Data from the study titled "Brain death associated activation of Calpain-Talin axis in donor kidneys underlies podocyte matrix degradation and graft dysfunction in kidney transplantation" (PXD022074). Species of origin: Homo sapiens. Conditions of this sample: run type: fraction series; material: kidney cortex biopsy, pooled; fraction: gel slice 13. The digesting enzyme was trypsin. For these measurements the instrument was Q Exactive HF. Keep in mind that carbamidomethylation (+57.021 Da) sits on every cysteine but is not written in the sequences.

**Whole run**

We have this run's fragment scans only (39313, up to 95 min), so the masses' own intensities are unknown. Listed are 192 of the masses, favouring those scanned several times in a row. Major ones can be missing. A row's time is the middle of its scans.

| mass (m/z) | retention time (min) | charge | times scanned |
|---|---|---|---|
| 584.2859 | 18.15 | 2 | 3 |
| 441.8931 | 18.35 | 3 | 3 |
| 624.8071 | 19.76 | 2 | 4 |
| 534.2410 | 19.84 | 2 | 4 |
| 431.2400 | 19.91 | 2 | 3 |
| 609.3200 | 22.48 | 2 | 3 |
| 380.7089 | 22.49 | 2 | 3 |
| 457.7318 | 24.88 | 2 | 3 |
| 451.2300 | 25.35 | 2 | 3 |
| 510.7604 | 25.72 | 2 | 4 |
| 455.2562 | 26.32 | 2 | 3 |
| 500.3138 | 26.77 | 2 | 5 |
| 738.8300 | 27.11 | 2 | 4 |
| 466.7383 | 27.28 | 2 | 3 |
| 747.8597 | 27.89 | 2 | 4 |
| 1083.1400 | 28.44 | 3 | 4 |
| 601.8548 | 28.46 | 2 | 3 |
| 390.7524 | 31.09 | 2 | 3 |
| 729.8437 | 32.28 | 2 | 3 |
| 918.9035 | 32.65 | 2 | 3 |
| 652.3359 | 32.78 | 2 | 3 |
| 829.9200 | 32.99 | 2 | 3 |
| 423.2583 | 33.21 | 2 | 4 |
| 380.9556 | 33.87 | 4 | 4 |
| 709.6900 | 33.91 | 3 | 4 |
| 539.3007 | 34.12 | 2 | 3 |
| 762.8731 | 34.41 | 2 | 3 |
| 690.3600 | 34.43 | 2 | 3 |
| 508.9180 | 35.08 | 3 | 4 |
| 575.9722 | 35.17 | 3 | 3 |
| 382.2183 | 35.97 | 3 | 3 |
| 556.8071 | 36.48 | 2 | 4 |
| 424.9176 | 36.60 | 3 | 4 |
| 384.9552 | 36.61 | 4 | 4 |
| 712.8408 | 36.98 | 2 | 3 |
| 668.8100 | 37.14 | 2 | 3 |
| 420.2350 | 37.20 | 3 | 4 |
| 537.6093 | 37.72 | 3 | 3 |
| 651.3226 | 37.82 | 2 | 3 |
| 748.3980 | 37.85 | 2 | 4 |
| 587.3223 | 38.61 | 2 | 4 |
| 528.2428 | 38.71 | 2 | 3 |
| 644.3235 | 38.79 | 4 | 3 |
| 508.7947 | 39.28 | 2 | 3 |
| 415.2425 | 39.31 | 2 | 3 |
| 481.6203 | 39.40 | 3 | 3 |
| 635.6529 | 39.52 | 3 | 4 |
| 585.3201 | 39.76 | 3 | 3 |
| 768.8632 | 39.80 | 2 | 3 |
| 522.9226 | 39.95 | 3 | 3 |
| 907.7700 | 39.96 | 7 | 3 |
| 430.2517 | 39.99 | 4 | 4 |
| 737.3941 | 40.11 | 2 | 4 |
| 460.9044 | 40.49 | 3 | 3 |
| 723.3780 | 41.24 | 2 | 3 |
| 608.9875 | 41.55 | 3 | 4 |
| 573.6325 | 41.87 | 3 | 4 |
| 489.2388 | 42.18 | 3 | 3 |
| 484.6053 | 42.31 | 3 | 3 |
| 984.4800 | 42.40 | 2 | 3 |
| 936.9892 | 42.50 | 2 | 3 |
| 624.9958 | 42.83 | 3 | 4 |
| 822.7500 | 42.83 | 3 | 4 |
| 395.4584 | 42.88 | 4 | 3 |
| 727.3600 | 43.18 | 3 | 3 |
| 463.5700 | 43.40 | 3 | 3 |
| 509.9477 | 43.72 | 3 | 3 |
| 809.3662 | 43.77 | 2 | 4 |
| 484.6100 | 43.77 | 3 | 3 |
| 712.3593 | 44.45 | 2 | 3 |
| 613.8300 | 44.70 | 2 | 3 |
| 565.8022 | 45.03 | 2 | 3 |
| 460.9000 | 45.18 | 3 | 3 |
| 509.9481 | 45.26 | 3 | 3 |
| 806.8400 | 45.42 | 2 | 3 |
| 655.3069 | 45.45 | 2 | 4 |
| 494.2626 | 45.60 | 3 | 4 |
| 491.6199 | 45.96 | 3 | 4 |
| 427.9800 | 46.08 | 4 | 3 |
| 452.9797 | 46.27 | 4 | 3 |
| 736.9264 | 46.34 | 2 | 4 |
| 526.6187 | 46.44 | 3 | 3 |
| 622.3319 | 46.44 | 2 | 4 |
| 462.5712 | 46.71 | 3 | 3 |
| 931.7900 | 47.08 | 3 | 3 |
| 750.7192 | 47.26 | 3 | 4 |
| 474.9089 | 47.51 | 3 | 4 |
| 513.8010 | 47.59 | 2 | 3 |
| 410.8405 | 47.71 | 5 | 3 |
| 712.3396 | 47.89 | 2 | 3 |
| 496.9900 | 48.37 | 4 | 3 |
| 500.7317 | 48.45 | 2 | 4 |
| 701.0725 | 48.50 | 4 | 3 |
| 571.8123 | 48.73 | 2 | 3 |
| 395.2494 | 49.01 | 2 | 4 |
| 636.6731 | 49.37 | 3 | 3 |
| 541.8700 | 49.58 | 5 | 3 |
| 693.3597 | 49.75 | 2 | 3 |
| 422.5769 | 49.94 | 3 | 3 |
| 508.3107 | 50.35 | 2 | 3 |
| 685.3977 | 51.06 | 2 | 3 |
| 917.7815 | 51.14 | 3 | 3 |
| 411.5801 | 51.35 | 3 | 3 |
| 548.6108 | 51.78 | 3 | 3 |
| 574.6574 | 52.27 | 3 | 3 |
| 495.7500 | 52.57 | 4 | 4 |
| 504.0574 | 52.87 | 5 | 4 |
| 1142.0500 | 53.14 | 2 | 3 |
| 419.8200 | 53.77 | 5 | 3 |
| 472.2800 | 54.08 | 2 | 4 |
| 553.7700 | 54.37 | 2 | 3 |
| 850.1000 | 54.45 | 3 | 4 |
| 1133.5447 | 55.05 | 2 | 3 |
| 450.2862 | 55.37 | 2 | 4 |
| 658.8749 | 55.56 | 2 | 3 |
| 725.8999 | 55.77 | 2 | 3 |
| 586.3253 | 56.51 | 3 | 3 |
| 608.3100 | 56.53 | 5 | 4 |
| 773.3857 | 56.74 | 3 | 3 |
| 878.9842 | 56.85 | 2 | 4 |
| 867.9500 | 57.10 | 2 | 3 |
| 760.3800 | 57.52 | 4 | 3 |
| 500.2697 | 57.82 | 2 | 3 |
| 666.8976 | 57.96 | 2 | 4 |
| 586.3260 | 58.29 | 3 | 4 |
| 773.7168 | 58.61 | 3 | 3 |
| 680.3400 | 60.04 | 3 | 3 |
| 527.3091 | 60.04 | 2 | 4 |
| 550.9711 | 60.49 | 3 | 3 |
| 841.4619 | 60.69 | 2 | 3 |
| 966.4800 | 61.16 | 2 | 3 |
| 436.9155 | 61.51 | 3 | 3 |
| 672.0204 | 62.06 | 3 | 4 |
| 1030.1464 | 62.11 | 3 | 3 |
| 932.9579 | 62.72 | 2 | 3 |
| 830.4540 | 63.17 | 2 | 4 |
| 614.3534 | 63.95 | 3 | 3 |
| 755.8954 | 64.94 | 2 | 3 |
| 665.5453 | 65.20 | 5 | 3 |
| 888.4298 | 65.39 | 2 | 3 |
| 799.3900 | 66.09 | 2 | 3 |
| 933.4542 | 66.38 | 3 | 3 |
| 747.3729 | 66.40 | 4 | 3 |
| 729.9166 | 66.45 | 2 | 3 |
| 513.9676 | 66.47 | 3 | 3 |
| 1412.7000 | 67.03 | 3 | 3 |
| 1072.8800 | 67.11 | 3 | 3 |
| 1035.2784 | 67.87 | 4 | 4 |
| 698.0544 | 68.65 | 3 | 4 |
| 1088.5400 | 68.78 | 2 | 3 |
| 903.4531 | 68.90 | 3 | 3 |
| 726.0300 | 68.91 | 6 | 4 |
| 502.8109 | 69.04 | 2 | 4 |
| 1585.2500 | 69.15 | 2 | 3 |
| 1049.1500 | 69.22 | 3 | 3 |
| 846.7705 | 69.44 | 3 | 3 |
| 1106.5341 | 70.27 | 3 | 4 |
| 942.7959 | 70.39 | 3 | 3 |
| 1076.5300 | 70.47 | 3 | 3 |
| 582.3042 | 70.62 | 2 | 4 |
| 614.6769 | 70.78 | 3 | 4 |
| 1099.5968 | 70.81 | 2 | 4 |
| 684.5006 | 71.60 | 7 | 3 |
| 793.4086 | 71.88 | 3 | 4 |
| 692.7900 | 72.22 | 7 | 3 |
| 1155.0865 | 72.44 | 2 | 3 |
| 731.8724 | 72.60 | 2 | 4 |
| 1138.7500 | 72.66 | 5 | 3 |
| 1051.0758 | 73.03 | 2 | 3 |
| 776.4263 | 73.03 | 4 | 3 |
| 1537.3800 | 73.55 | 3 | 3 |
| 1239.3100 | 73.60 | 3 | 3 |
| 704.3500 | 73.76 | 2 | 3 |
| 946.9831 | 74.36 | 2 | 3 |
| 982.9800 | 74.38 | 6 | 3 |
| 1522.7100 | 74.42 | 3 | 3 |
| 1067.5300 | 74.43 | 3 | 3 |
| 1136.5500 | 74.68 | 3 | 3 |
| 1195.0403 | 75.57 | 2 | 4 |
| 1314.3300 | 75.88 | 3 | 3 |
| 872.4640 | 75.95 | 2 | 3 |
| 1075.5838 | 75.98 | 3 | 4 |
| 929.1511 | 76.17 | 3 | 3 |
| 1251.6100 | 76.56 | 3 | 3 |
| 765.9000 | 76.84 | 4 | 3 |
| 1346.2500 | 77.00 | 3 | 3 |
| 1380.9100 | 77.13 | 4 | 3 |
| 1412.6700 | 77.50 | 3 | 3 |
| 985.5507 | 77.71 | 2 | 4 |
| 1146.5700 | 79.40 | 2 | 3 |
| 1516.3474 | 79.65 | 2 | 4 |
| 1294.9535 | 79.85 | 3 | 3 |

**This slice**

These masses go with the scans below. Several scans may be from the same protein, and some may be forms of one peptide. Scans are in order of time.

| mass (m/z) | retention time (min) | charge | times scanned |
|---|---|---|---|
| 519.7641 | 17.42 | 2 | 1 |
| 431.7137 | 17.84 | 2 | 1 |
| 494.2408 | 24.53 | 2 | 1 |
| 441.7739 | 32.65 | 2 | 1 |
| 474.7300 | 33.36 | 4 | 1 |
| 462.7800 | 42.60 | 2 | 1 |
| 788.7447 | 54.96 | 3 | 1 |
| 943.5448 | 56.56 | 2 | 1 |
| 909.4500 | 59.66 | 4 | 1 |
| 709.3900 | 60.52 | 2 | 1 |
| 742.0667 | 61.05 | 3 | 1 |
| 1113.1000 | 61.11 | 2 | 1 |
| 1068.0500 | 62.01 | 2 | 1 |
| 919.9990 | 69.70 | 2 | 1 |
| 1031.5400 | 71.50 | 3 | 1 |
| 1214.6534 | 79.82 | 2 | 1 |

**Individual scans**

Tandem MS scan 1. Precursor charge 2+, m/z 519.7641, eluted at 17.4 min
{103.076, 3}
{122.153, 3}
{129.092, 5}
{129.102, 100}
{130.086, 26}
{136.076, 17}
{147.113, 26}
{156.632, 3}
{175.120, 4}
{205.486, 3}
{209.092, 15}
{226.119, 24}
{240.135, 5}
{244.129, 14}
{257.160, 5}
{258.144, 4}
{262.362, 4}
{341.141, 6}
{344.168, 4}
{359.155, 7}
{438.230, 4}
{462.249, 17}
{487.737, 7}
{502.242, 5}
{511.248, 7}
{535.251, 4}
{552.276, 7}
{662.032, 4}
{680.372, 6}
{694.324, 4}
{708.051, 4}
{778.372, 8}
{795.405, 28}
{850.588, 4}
Possible peptides:
- DKDKNYQK (confidence 99%)
Explained peaks: 147.11: y1, 438.23: y3, 552.28: y4, 680.37: y5, 795.41: y6, 462.25: y7 2+, 244.13: b2, 359.16: b3, 129.10: y1-H2O, 130.09: y1-NH3, 257.16: y2-H2O, 258.14: y2-NH3, 535.25: y4-NH3, 778.37: y6-NH3, 226.12: b2-H2O, 341.14: b3-H2O, 511.25: parent-NH3 2+, 136.08: Imm-Y

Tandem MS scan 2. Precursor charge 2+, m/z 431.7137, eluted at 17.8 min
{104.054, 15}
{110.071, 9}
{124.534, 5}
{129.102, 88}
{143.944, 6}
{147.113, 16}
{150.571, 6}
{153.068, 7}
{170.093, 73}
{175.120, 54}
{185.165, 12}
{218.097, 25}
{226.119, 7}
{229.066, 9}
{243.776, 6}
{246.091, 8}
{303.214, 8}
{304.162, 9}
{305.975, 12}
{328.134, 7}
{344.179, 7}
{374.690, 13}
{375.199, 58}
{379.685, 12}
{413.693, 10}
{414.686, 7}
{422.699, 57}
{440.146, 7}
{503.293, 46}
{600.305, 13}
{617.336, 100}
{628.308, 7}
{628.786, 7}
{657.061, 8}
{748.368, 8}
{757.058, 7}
Possible peptides:
- NMNKAER (confidence 99%)
Explained peaks: 175.12: y1, 304.16: y2, 375.20: y3, 503.29: y4, 617.34: y5, 374.69: y6 2+, 246.09: b2, 600.31: y5-NH3, 229.07: b2-NH3, 218.10: a2, 104.05: Imm-M

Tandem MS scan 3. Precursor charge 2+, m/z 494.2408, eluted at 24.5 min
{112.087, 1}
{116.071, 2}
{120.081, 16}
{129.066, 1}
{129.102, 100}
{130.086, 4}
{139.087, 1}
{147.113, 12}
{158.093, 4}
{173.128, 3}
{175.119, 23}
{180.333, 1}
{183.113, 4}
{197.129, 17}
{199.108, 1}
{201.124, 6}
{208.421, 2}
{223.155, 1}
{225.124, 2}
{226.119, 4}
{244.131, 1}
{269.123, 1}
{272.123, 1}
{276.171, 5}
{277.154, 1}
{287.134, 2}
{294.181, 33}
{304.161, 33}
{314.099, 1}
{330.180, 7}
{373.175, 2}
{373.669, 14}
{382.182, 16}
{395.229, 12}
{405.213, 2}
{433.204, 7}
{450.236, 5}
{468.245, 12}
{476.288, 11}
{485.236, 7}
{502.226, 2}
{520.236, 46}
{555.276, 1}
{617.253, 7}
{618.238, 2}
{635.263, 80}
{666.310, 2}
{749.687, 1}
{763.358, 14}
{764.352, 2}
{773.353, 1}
Possible peptides:
- (pyro)-QLKDSEER (confidence 99%)
Explained peaks: 175.12: y1, 304.16: y2, 433.20: y3, 520.24: y4, 635.26: y5, 763.36: y6, 382.18: y6 2+, 225.12: b2, 468.25: b4, 555.28: b5, 158.09: y1-NH3, 287.13: y2-NH3, 502.23: y4-H2O, 617.25: y5-H2O, 618.24: y5-NH3, 373.18: y6-H2O 2+, 373.67: y6-NH3 2+, 450.24: b4-H2O, 666.31: b6-H2O, 197.13: a2, 485.24: parent-H2O 2+, 244.13: internal-KD, 112.09: Imm-R-NH3

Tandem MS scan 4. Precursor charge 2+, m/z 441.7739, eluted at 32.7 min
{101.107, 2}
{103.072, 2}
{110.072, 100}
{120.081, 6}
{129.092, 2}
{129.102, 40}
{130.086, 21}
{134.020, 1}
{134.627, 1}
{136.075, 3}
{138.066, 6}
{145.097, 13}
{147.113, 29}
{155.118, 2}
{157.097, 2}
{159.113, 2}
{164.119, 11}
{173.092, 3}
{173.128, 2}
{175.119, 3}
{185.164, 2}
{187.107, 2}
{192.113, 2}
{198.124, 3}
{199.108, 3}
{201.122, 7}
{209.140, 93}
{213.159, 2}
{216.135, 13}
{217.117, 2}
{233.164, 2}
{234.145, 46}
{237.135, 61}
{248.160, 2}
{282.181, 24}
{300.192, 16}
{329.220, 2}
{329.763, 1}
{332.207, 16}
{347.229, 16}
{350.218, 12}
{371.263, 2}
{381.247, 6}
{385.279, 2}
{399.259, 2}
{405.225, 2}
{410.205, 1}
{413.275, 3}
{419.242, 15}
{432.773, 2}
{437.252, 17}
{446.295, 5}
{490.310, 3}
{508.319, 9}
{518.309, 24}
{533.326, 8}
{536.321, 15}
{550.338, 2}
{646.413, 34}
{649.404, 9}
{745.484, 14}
Possible peptides:
- HVLSVLSK (confidence 99%)
Explained peaks: 147.11: y1, 234.15: y2, 347.23: y3, 446.30: y4, 533.33: y5, 646.41: y6, 745.48: y7, 237.14: b2, 350.22: b3, 437.25: b4, 536.32: b5, 649.40: b6, 129.10: y1-H2O, 130.09: y1-NH3, 216.14: y2-H2O, 217.12: y2-NH3, 329.22: y3-H2O, 332.21: b3-H2O, 419.24: b4-H2O, 518.31: b5-H2O, 209.14: a2, 432.77: parent-H2O 2+, 159.11: internal-SV-CO, 173.13: internal-LS-CO, 185.16: internal-VL-CO, 187.11: internal-SV, 201.12: internal-LS, 213.16: internal-VL, 282.18: internal-VLS-H2O, 300.19: internal-VLS, 399.26: internal-VLSV, 413.28: internal-LSVL, 101.11: Imm-K, 110.07: Imm-H

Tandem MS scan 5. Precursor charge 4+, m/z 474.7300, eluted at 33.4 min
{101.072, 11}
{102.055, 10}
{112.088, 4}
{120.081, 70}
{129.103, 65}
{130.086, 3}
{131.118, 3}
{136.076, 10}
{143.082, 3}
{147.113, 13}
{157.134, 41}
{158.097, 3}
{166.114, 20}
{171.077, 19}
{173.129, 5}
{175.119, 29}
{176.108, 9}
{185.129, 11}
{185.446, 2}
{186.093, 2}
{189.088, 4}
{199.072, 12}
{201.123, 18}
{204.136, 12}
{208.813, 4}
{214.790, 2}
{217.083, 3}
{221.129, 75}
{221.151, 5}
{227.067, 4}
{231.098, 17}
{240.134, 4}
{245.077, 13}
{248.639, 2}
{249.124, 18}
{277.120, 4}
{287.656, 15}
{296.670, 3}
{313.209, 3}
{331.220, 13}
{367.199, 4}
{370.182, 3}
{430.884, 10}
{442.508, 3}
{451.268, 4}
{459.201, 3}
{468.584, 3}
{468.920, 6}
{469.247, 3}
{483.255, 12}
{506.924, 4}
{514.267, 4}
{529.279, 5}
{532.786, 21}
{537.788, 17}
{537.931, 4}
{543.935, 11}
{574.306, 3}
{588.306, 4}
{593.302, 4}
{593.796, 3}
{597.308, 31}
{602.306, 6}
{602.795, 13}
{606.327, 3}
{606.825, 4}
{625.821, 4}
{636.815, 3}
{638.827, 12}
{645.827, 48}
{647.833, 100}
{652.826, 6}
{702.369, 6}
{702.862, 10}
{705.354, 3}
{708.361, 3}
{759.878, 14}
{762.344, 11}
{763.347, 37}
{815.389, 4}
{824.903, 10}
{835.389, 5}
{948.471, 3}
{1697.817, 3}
Possible peptides:
- TFEDISEKGSLDQDRR (confidence 90%)
Explained peaks: 175.12: y1, 331.22: y2, 166.11: y2 2+, 574.31: y4, 287.66: y4 2+, 537.79: y9 2+, 602.31: y10 2+, 645.83: y11 2+, 430.88: y11 3+, 702.37: y12 2+, 468.58: y12 3+, 759.88: y13 2+, 506.92: y13 3+, 249.12: b2, 313.21: y2-H2O, 529.28: y9-NH3 2+, 593.30: y10-H2O 2+, 593.80: y10-NH3 2+, 636.82: y11-H2O 2+, 815.39: y14-H2O 2+, 221.13: a2, 101.07: Imm-Q, 102.06: Imm-E, 112.09: Imm-R-NH3, 120.08: Imm-F

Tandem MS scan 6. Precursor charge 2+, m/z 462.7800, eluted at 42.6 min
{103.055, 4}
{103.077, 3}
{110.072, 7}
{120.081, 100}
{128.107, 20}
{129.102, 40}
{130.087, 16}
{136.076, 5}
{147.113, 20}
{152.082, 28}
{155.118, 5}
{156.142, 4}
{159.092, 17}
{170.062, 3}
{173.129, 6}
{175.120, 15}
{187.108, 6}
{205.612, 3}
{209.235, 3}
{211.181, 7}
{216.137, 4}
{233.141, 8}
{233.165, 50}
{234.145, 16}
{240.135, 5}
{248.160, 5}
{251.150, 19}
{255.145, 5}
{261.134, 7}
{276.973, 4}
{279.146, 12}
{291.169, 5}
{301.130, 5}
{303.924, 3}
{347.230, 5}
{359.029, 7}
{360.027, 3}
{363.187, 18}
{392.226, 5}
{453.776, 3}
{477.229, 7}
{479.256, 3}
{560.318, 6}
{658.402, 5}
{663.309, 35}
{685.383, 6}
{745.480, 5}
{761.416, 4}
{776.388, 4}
Compared with scan 4, this peptide measures about 42.01 Da heavier. Recurring here: scan 4's y1, y2, y3 and y7. Moved by the same mass: that scan's b2 to 279.15, b3 to 392.23.
Possible peptides:
- (ac)-HVLSVLSK (confidence 90%)
Explained peaks: 147.11: y1, 234.15: y2, 347.23: y3, 745.48: y7, 279.15: b2, 392.23: b3, 240.14: b4 2+, 129.10: y1-H2O, 130.09: y1-NH3, 216.14: y2-H2O, 261.13: b2-H2O, 560.32: b5-H2O, 152.08: a1, 251.15: a2, 453.78: parent-H2O 2+, 110.07: Imm-H

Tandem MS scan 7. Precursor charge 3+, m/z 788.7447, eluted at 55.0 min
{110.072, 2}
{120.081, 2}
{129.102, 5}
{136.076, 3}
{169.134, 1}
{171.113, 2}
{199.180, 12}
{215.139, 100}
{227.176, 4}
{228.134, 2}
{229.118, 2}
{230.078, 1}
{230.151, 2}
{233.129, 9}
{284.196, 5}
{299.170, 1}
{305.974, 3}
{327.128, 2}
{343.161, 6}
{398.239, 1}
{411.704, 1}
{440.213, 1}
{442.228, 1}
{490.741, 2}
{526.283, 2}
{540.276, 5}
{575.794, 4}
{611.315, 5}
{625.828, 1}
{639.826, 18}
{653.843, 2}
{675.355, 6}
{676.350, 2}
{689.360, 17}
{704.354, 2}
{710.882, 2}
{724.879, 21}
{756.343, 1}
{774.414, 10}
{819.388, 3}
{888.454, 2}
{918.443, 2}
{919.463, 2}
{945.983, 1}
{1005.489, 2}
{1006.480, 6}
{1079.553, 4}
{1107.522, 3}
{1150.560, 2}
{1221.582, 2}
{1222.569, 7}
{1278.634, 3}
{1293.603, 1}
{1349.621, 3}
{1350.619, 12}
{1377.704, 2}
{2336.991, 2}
Possible peptides:
- TKAIEHADGGVAAGVAVLDNPYPV (confidence 90%)
Explained peaks: 215.14: y2, 230.15: b2, 490.74: b10 2+, 1079.55: b11, 540.28: b11 2+, 575.79: b12 2+, 611.32: b13 2+, 1278.63: b14, 639.83: b14 2+, 1377.70: b15, 689.36: b15 2+, 724.88: b16 2+, 774.41: b17 2+, 888.45: b19 2+, 526.28: b5-NH3, 171.11: internal-VA, 228.13: internal-GVA, 229.12: internal-LD, 230.08: internal-DN, 284.20: internal-AVL, 299.17: internal-GVAA, 327.13: internal-DNP, 343.16: internal-LDN, 440.21: internal-LDNP, 442.23: internal-VLDN, 110.07: Imm-H, 136.08: Imm-Y

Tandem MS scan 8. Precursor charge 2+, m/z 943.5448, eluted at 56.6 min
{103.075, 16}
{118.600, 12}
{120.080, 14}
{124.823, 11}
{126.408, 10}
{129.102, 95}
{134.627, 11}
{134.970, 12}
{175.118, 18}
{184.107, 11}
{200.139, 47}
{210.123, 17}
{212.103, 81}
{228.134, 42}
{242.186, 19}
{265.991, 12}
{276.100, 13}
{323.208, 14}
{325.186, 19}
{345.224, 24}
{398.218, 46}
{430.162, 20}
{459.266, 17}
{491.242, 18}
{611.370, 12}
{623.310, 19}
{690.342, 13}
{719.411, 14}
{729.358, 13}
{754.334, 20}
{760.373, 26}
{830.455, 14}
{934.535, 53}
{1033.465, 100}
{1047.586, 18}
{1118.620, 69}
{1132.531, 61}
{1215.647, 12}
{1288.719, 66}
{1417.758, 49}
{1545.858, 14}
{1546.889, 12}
Possible peptides:
- QVLKEGIAQTVFLGLNR (confidence 99%)
Explained peaks: 175.12: y1, 459.27: y4, 719.41: y6, 1047.59: y9, 1118.62: y10, 1288.72: y12, 1417.76: y13, 1545.86: y14, 228.13: b2, 210.12: b2-H2O, 323.21: b3-H2O, 200.14: a2, 934.54: parent-H2O 2+, 120.08: Imm-F

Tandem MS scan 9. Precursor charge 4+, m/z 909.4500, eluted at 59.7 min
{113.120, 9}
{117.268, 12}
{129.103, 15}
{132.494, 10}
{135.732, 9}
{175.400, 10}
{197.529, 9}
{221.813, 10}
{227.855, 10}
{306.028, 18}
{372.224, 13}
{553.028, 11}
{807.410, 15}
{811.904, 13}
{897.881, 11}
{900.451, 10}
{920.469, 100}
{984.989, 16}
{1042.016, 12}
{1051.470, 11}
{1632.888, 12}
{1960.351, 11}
Possible peptides:
- DSEERASYILMEKIEPEPFENCLLRPGSPAR picked at isotope +1 (confidence 60%)
Explained peaks: 807.41: y14 2+, 920.47: y16 2+, 984.99: y17 2+, 1051.47: b9

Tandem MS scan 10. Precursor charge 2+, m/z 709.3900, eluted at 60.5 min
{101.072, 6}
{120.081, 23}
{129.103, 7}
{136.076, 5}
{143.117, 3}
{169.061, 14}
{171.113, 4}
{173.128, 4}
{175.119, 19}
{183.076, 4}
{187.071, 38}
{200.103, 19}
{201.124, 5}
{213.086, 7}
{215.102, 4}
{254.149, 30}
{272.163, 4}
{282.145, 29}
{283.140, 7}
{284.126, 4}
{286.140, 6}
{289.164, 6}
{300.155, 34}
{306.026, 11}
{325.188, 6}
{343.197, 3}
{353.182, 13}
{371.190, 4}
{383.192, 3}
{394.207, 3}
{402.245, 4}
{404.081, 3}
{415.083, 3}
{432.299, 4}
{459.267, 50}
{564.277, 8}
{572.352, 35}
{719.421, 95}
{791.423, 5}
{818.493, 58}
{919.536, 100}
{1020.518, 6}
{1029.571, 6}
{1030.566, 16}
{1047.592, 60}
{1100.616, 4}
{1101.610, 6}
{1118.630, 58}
Relative to scan 8, the neutral mass is about 468.31 Da lighter. Recurring here: scan 8's y1, y4, y6, y9 and y10.
Possible peptides:
- EGIAQTVFLGLNR (confidence 90%)
Explained peaks: 175.12: y1, 289.16: y2, 402.25: y3, 459.27: y4, 572.35: y5, 719.42: y6, 818.49: y7, 919.54: y8, 1047.59: y9, 1118.63: y10, 187.07: b2, 300.16: b3, 371.19: b4, 1030.57: y9-NH3, 1100.62: y10-H2O, 1101.61: y10-NH3, 169.06: b2-H2O, 282.15: b3-H2O, 353.18: b4-H2O, 272.16: a3, 343.20: a4, 143.12: internal-GI-CO, 171.11: internal-GI, 173.13: internal-TV-CO, 200.10: internal-AQ, 201.12: internal-TV, 101.07: Imm-Q, 120.08: Imm-F

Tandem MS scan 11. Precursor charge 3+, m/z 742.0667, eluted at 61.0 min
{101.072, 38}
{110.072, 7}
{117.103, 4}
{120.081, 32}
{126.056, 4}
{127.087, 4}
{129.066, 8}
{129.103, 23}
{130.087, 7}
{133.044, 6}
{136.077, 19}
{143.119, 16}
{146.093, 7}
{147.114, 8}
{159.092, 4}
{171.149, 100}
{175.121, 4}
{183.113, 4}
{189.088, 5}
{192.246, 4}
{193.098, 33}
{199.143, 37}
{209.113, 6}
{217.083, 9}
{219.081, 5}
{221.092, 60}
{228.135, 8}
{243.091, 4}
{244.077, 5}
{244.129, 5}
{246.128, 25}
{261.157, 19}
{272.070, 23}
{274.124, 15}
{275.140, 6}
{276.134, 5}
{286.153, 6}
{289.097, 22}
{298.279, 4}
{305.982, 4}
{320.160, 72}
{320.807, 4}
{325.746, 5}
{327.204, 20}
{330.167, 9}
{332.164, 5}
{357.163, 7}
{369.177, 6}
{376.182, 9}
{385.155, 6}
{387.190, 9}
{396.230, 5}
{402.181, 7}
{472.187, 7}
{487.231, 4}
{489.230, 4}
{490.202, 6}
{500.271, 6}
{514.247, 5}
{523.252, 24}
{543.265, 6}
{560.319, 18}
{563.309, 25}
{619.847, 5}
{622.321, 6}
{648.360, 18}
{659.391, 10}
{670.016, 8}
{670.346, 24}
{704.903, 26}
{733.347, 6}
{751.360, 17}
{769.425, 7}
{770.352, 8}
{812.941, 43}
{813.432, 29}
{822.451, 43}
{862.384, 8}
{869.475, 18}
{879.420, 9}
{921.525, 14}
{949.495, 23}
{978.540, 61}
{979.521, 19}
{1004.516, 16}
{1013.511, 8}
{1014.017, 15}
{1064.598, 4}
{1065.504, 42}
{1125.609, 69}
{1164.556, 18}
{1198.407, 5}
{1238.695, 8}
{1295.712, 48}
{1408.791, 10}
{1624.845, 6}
Possible peptides:
- VVQCISELGIFGVYVRQEK (confidence 99%)
Explained peaks: 147.11: y1, 560.32: y4, 659.39: y5, 822.45: y6, 921.53: y7, 978.54: y8, 1125.61: y9, 563.31: y9 2+, 1238.70: y10, 619.85: y10 2+, 1295.71: y11, 648.36: y11 2+, 1408.79: y12, 704.90: y12 2+, 769.43: y13 2+, 1624.85: y14, 812.94: y14 2+, 869.48: y15 2+, 949.50: y16 2+, 1013.51: y17 2+, 199.14: b2, 327.20: b3, 487.23: b4, 129.10: y1-H2O, 130.09: y1-NH3, 387.19: y3-NH3, 1004.52: y17-H2O 2+, 171.15: a2, 189.09: internal-SE-CO, 217.08: internal-SE, 228.14: internal-VQ, 246.13: internal-CI-CO, 274.12: internal-CI, 289.10: internal-QC, 320.16: internal-GVY, 330.17: internal-ISE, 402.18: internal-QCI, 490.20: internal-CISE, 101.07: Imm-Q, 120.08: Imm-F, 133.04: Imm-C(cam), 136.08: Imm-Y, 1014.02: y17 2+ iso1

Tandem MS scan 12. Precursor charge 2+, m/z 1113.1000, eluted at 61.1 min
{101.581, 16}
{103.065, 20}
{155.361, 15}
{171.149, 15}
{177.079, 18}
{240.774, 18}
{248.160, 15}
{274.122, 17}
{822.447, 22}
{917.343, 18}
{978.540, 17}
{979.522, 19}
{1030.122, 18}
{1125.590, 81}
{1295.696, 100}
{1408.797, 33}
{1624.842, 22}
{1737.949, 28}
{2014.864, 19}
Possible peptides:
- VVQCISELGIFGVYVRQEK picked at isotope +1 (confidence 90%)
Explained peaks: 822.45: y6, 978.54: y8, 1125.59: y9, 1295.70: y11, 1408.80: y12, 1624.84: y14, 1737.95: y15, 171.15: a2, 274.12: internal-CI

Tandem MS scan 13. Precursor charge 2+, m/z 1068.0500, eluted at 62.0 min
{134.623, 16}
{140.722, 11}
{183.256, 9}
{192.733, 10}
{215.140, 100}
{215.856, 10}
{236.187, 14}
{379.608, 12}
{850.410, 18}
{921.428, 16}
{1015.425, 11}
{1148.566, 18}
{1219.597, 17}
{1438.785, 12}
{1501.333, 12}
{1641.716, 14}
Relative to scan 7, the neutral mass is about 229.13 Da lighter. Recurring here: scan 7's y2. Moved by the same mass: that scan's b11 to 850.41 (b9 here), b15 to 1148.57 (b13 here).
Possible peptides:
- AIEHADGGVAAGVAVLDNPYPV (confidence 60%)
Explained peaks: 215.14: y2, 850.41: b9, 921.43: b10, 1148.57: b13, 1219.60: b14

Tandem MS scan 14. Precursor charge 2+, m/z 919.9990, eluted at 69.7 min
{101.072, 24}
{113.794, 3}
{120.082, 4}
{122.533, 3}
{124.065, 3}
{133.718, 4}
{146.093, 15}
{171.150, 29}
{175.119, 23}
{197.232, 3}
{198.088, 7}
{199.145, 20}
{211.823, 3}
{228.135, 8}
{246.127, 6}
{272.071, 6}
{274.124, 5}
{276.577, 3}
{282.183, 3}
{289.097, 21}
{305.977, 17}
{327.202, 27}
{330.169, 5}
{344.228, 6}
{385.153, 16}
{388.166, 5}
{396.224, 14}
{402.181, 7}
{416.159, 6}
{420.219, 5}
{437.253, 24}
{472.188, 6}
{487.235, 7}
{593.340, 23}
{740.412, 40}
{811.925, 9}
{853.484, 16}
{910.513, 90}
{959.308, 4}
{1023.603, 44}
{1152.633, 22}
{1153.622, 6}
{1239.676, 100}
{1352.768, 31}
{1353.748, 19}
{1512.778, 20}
Relative to scan 11, this peptide measures about 385.19 Da lighter. Shared peaks include scan 11's b2, b3 and b4. Moved by the same mass: scan 11's y4 to 175.12 (y1 here), y6 to 437.25 (y3 here), y8 to 593.34 (y5 here), y9 to 740.41 (y6 here), y10 to 853.48 (y7 here).
Possible peptides:
- VVQCISELGIFGVYVR (confidence 99%)
Explained peaks: 175.12: y1, 437.25: y3, 593.34: y5, 740.41: y6, 853.48: y7, 910.51: y8, 1023.60: y9, 1152.63: y10, 1239.68: y11, 1352.77: y12, 1512.78: y13, 199.15: b2, 327.20: b3, 487.24: b4, 420.22: y3-NH3, 811.93: y14-H2O 2+, 171.15: a2, 228.14: internal-VQ, 246.13: internal-CI-CO, 274.12: internal-CI, 289.10: internal-QC, 330.17: internal-ISE, 388.17: internal-VQC, 402.18: internal-QCI, 101.07: Imm-Q, 120.08: Imm-F

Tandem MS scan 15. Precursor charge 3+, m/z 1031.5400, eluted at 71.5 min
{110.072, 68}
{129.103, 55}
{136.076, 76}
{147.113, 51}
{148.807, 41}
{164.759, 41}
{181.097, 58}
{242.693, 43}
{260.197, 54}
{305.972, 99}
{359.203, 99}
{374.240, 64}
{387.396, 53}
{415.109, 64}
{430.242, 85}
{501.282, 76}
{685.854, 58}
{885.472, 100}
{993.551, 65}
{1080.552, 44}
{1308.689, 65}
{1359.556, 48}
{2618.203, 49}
Possible peptides:
- LRATFAGLYSLDVGEEGDQAIAEALAAPSR picked at isotope +1 (confidence 60%)
Explained peaks: 359.20: y3, 430.24: y4, 501.28: y5, 885.47: y9, 993.55: b9, 1308.69: b12, 136.08: Imm-Y

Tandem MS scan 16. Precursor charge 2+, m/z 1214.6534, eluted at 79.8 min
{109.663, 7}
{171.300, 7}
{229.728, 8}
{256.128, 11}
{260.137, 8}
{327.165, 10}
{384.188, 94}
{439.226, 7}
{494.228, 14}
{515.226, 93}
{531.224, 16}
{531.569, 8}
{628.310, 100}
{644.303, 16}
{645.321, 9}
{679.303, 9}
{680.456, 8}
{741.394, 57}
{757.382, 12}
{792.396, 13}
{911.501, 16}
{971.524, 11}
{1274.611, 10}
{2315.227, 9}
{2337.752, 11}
Possible peptides:
- (ac)-AAAAGMLLLGLLQAGGSVLGQAM(ox)EK (confidence 90%)
Explained peaks: 494.23: y4, 679.30: y6, 792.40: y7, 2315.23: y24, 256.13: b3, 327.17: b4, 384.19: b5, 515.23: b6, 628.31: b7, 741.39: b8, 911.50: b10, 1274.61: y13-NH3

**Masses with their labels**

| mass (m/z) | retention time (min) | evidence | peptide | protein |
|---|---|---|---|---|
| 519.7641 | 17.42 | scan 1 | DKDKNYQK | BLMH |
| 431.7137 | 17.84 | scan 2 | NMNKAER | BLMH |
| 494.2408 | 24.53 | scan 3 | (pyro)-QLKDSEER | GSS |
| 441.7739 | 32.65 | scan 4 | HVLSVLSK | GSS |
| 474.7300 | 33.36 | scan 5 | TFEDISEKGSLDQDRR | GSS |
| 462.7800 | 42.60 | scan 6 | (ac)-HVLSVLSK | GSS |
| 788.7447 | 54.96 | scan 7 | TKAIEHADGGVAAGVAVLDNPYPV | GSS |
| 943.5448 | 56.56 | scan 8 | QVLKEGIAQTVFLGLNR | GSS |
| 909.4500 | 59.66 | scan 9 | DSEERASYILMEKIEPEPFENCLLRPGSPAR picked at isotope +1 (uncertain) | GSS, if the peptide is right |
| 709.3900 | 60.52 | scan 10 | EGIAQTVFLGLNR | GSS |
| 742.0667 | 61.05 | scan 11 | VVQCISELGIFGVYVRQEK | GSS |
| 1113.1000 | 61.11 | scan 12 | VVQCISELGIFGVYVRQEK picked at isotope +1 | GSS |
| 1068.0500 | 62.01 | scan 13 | AIEHADGGVAAGVAVLDNPYPV (uncertain) | GSS, if the peptide is right |
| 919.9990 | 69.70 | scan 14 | VVQCISELGIFGVYVR | GSS |
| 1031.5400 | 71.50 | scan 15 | LRATFAGLYSLDVGEEGDQAIAEALAAPSR picked at isotope +1 (uncertain) | GSS, if the peptide is right |
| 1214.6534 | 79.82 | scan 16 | (ac)-AAAAGMLLLGLLQAGGSVLGQAM(ox)EK | CYP51A1 |

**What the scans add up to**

- Scans 1 and 2: 2 peptides of Bleomycin hydrolase (BLMH, Q13867). These scans cover residues 237-244 and 356-362 of its 455 residues.
- Scans 3, 4, 5, 6, 7, 8, 10, 11, 12 and 14: 8 peptides of Glutathione synthetase (GSS, P48637). These scans cover residues 109-125, 165-172, 238-253, 385-392, 419-437 and 451-474 of its 474 residues. Scans 9, 13 and 15 may belong here too.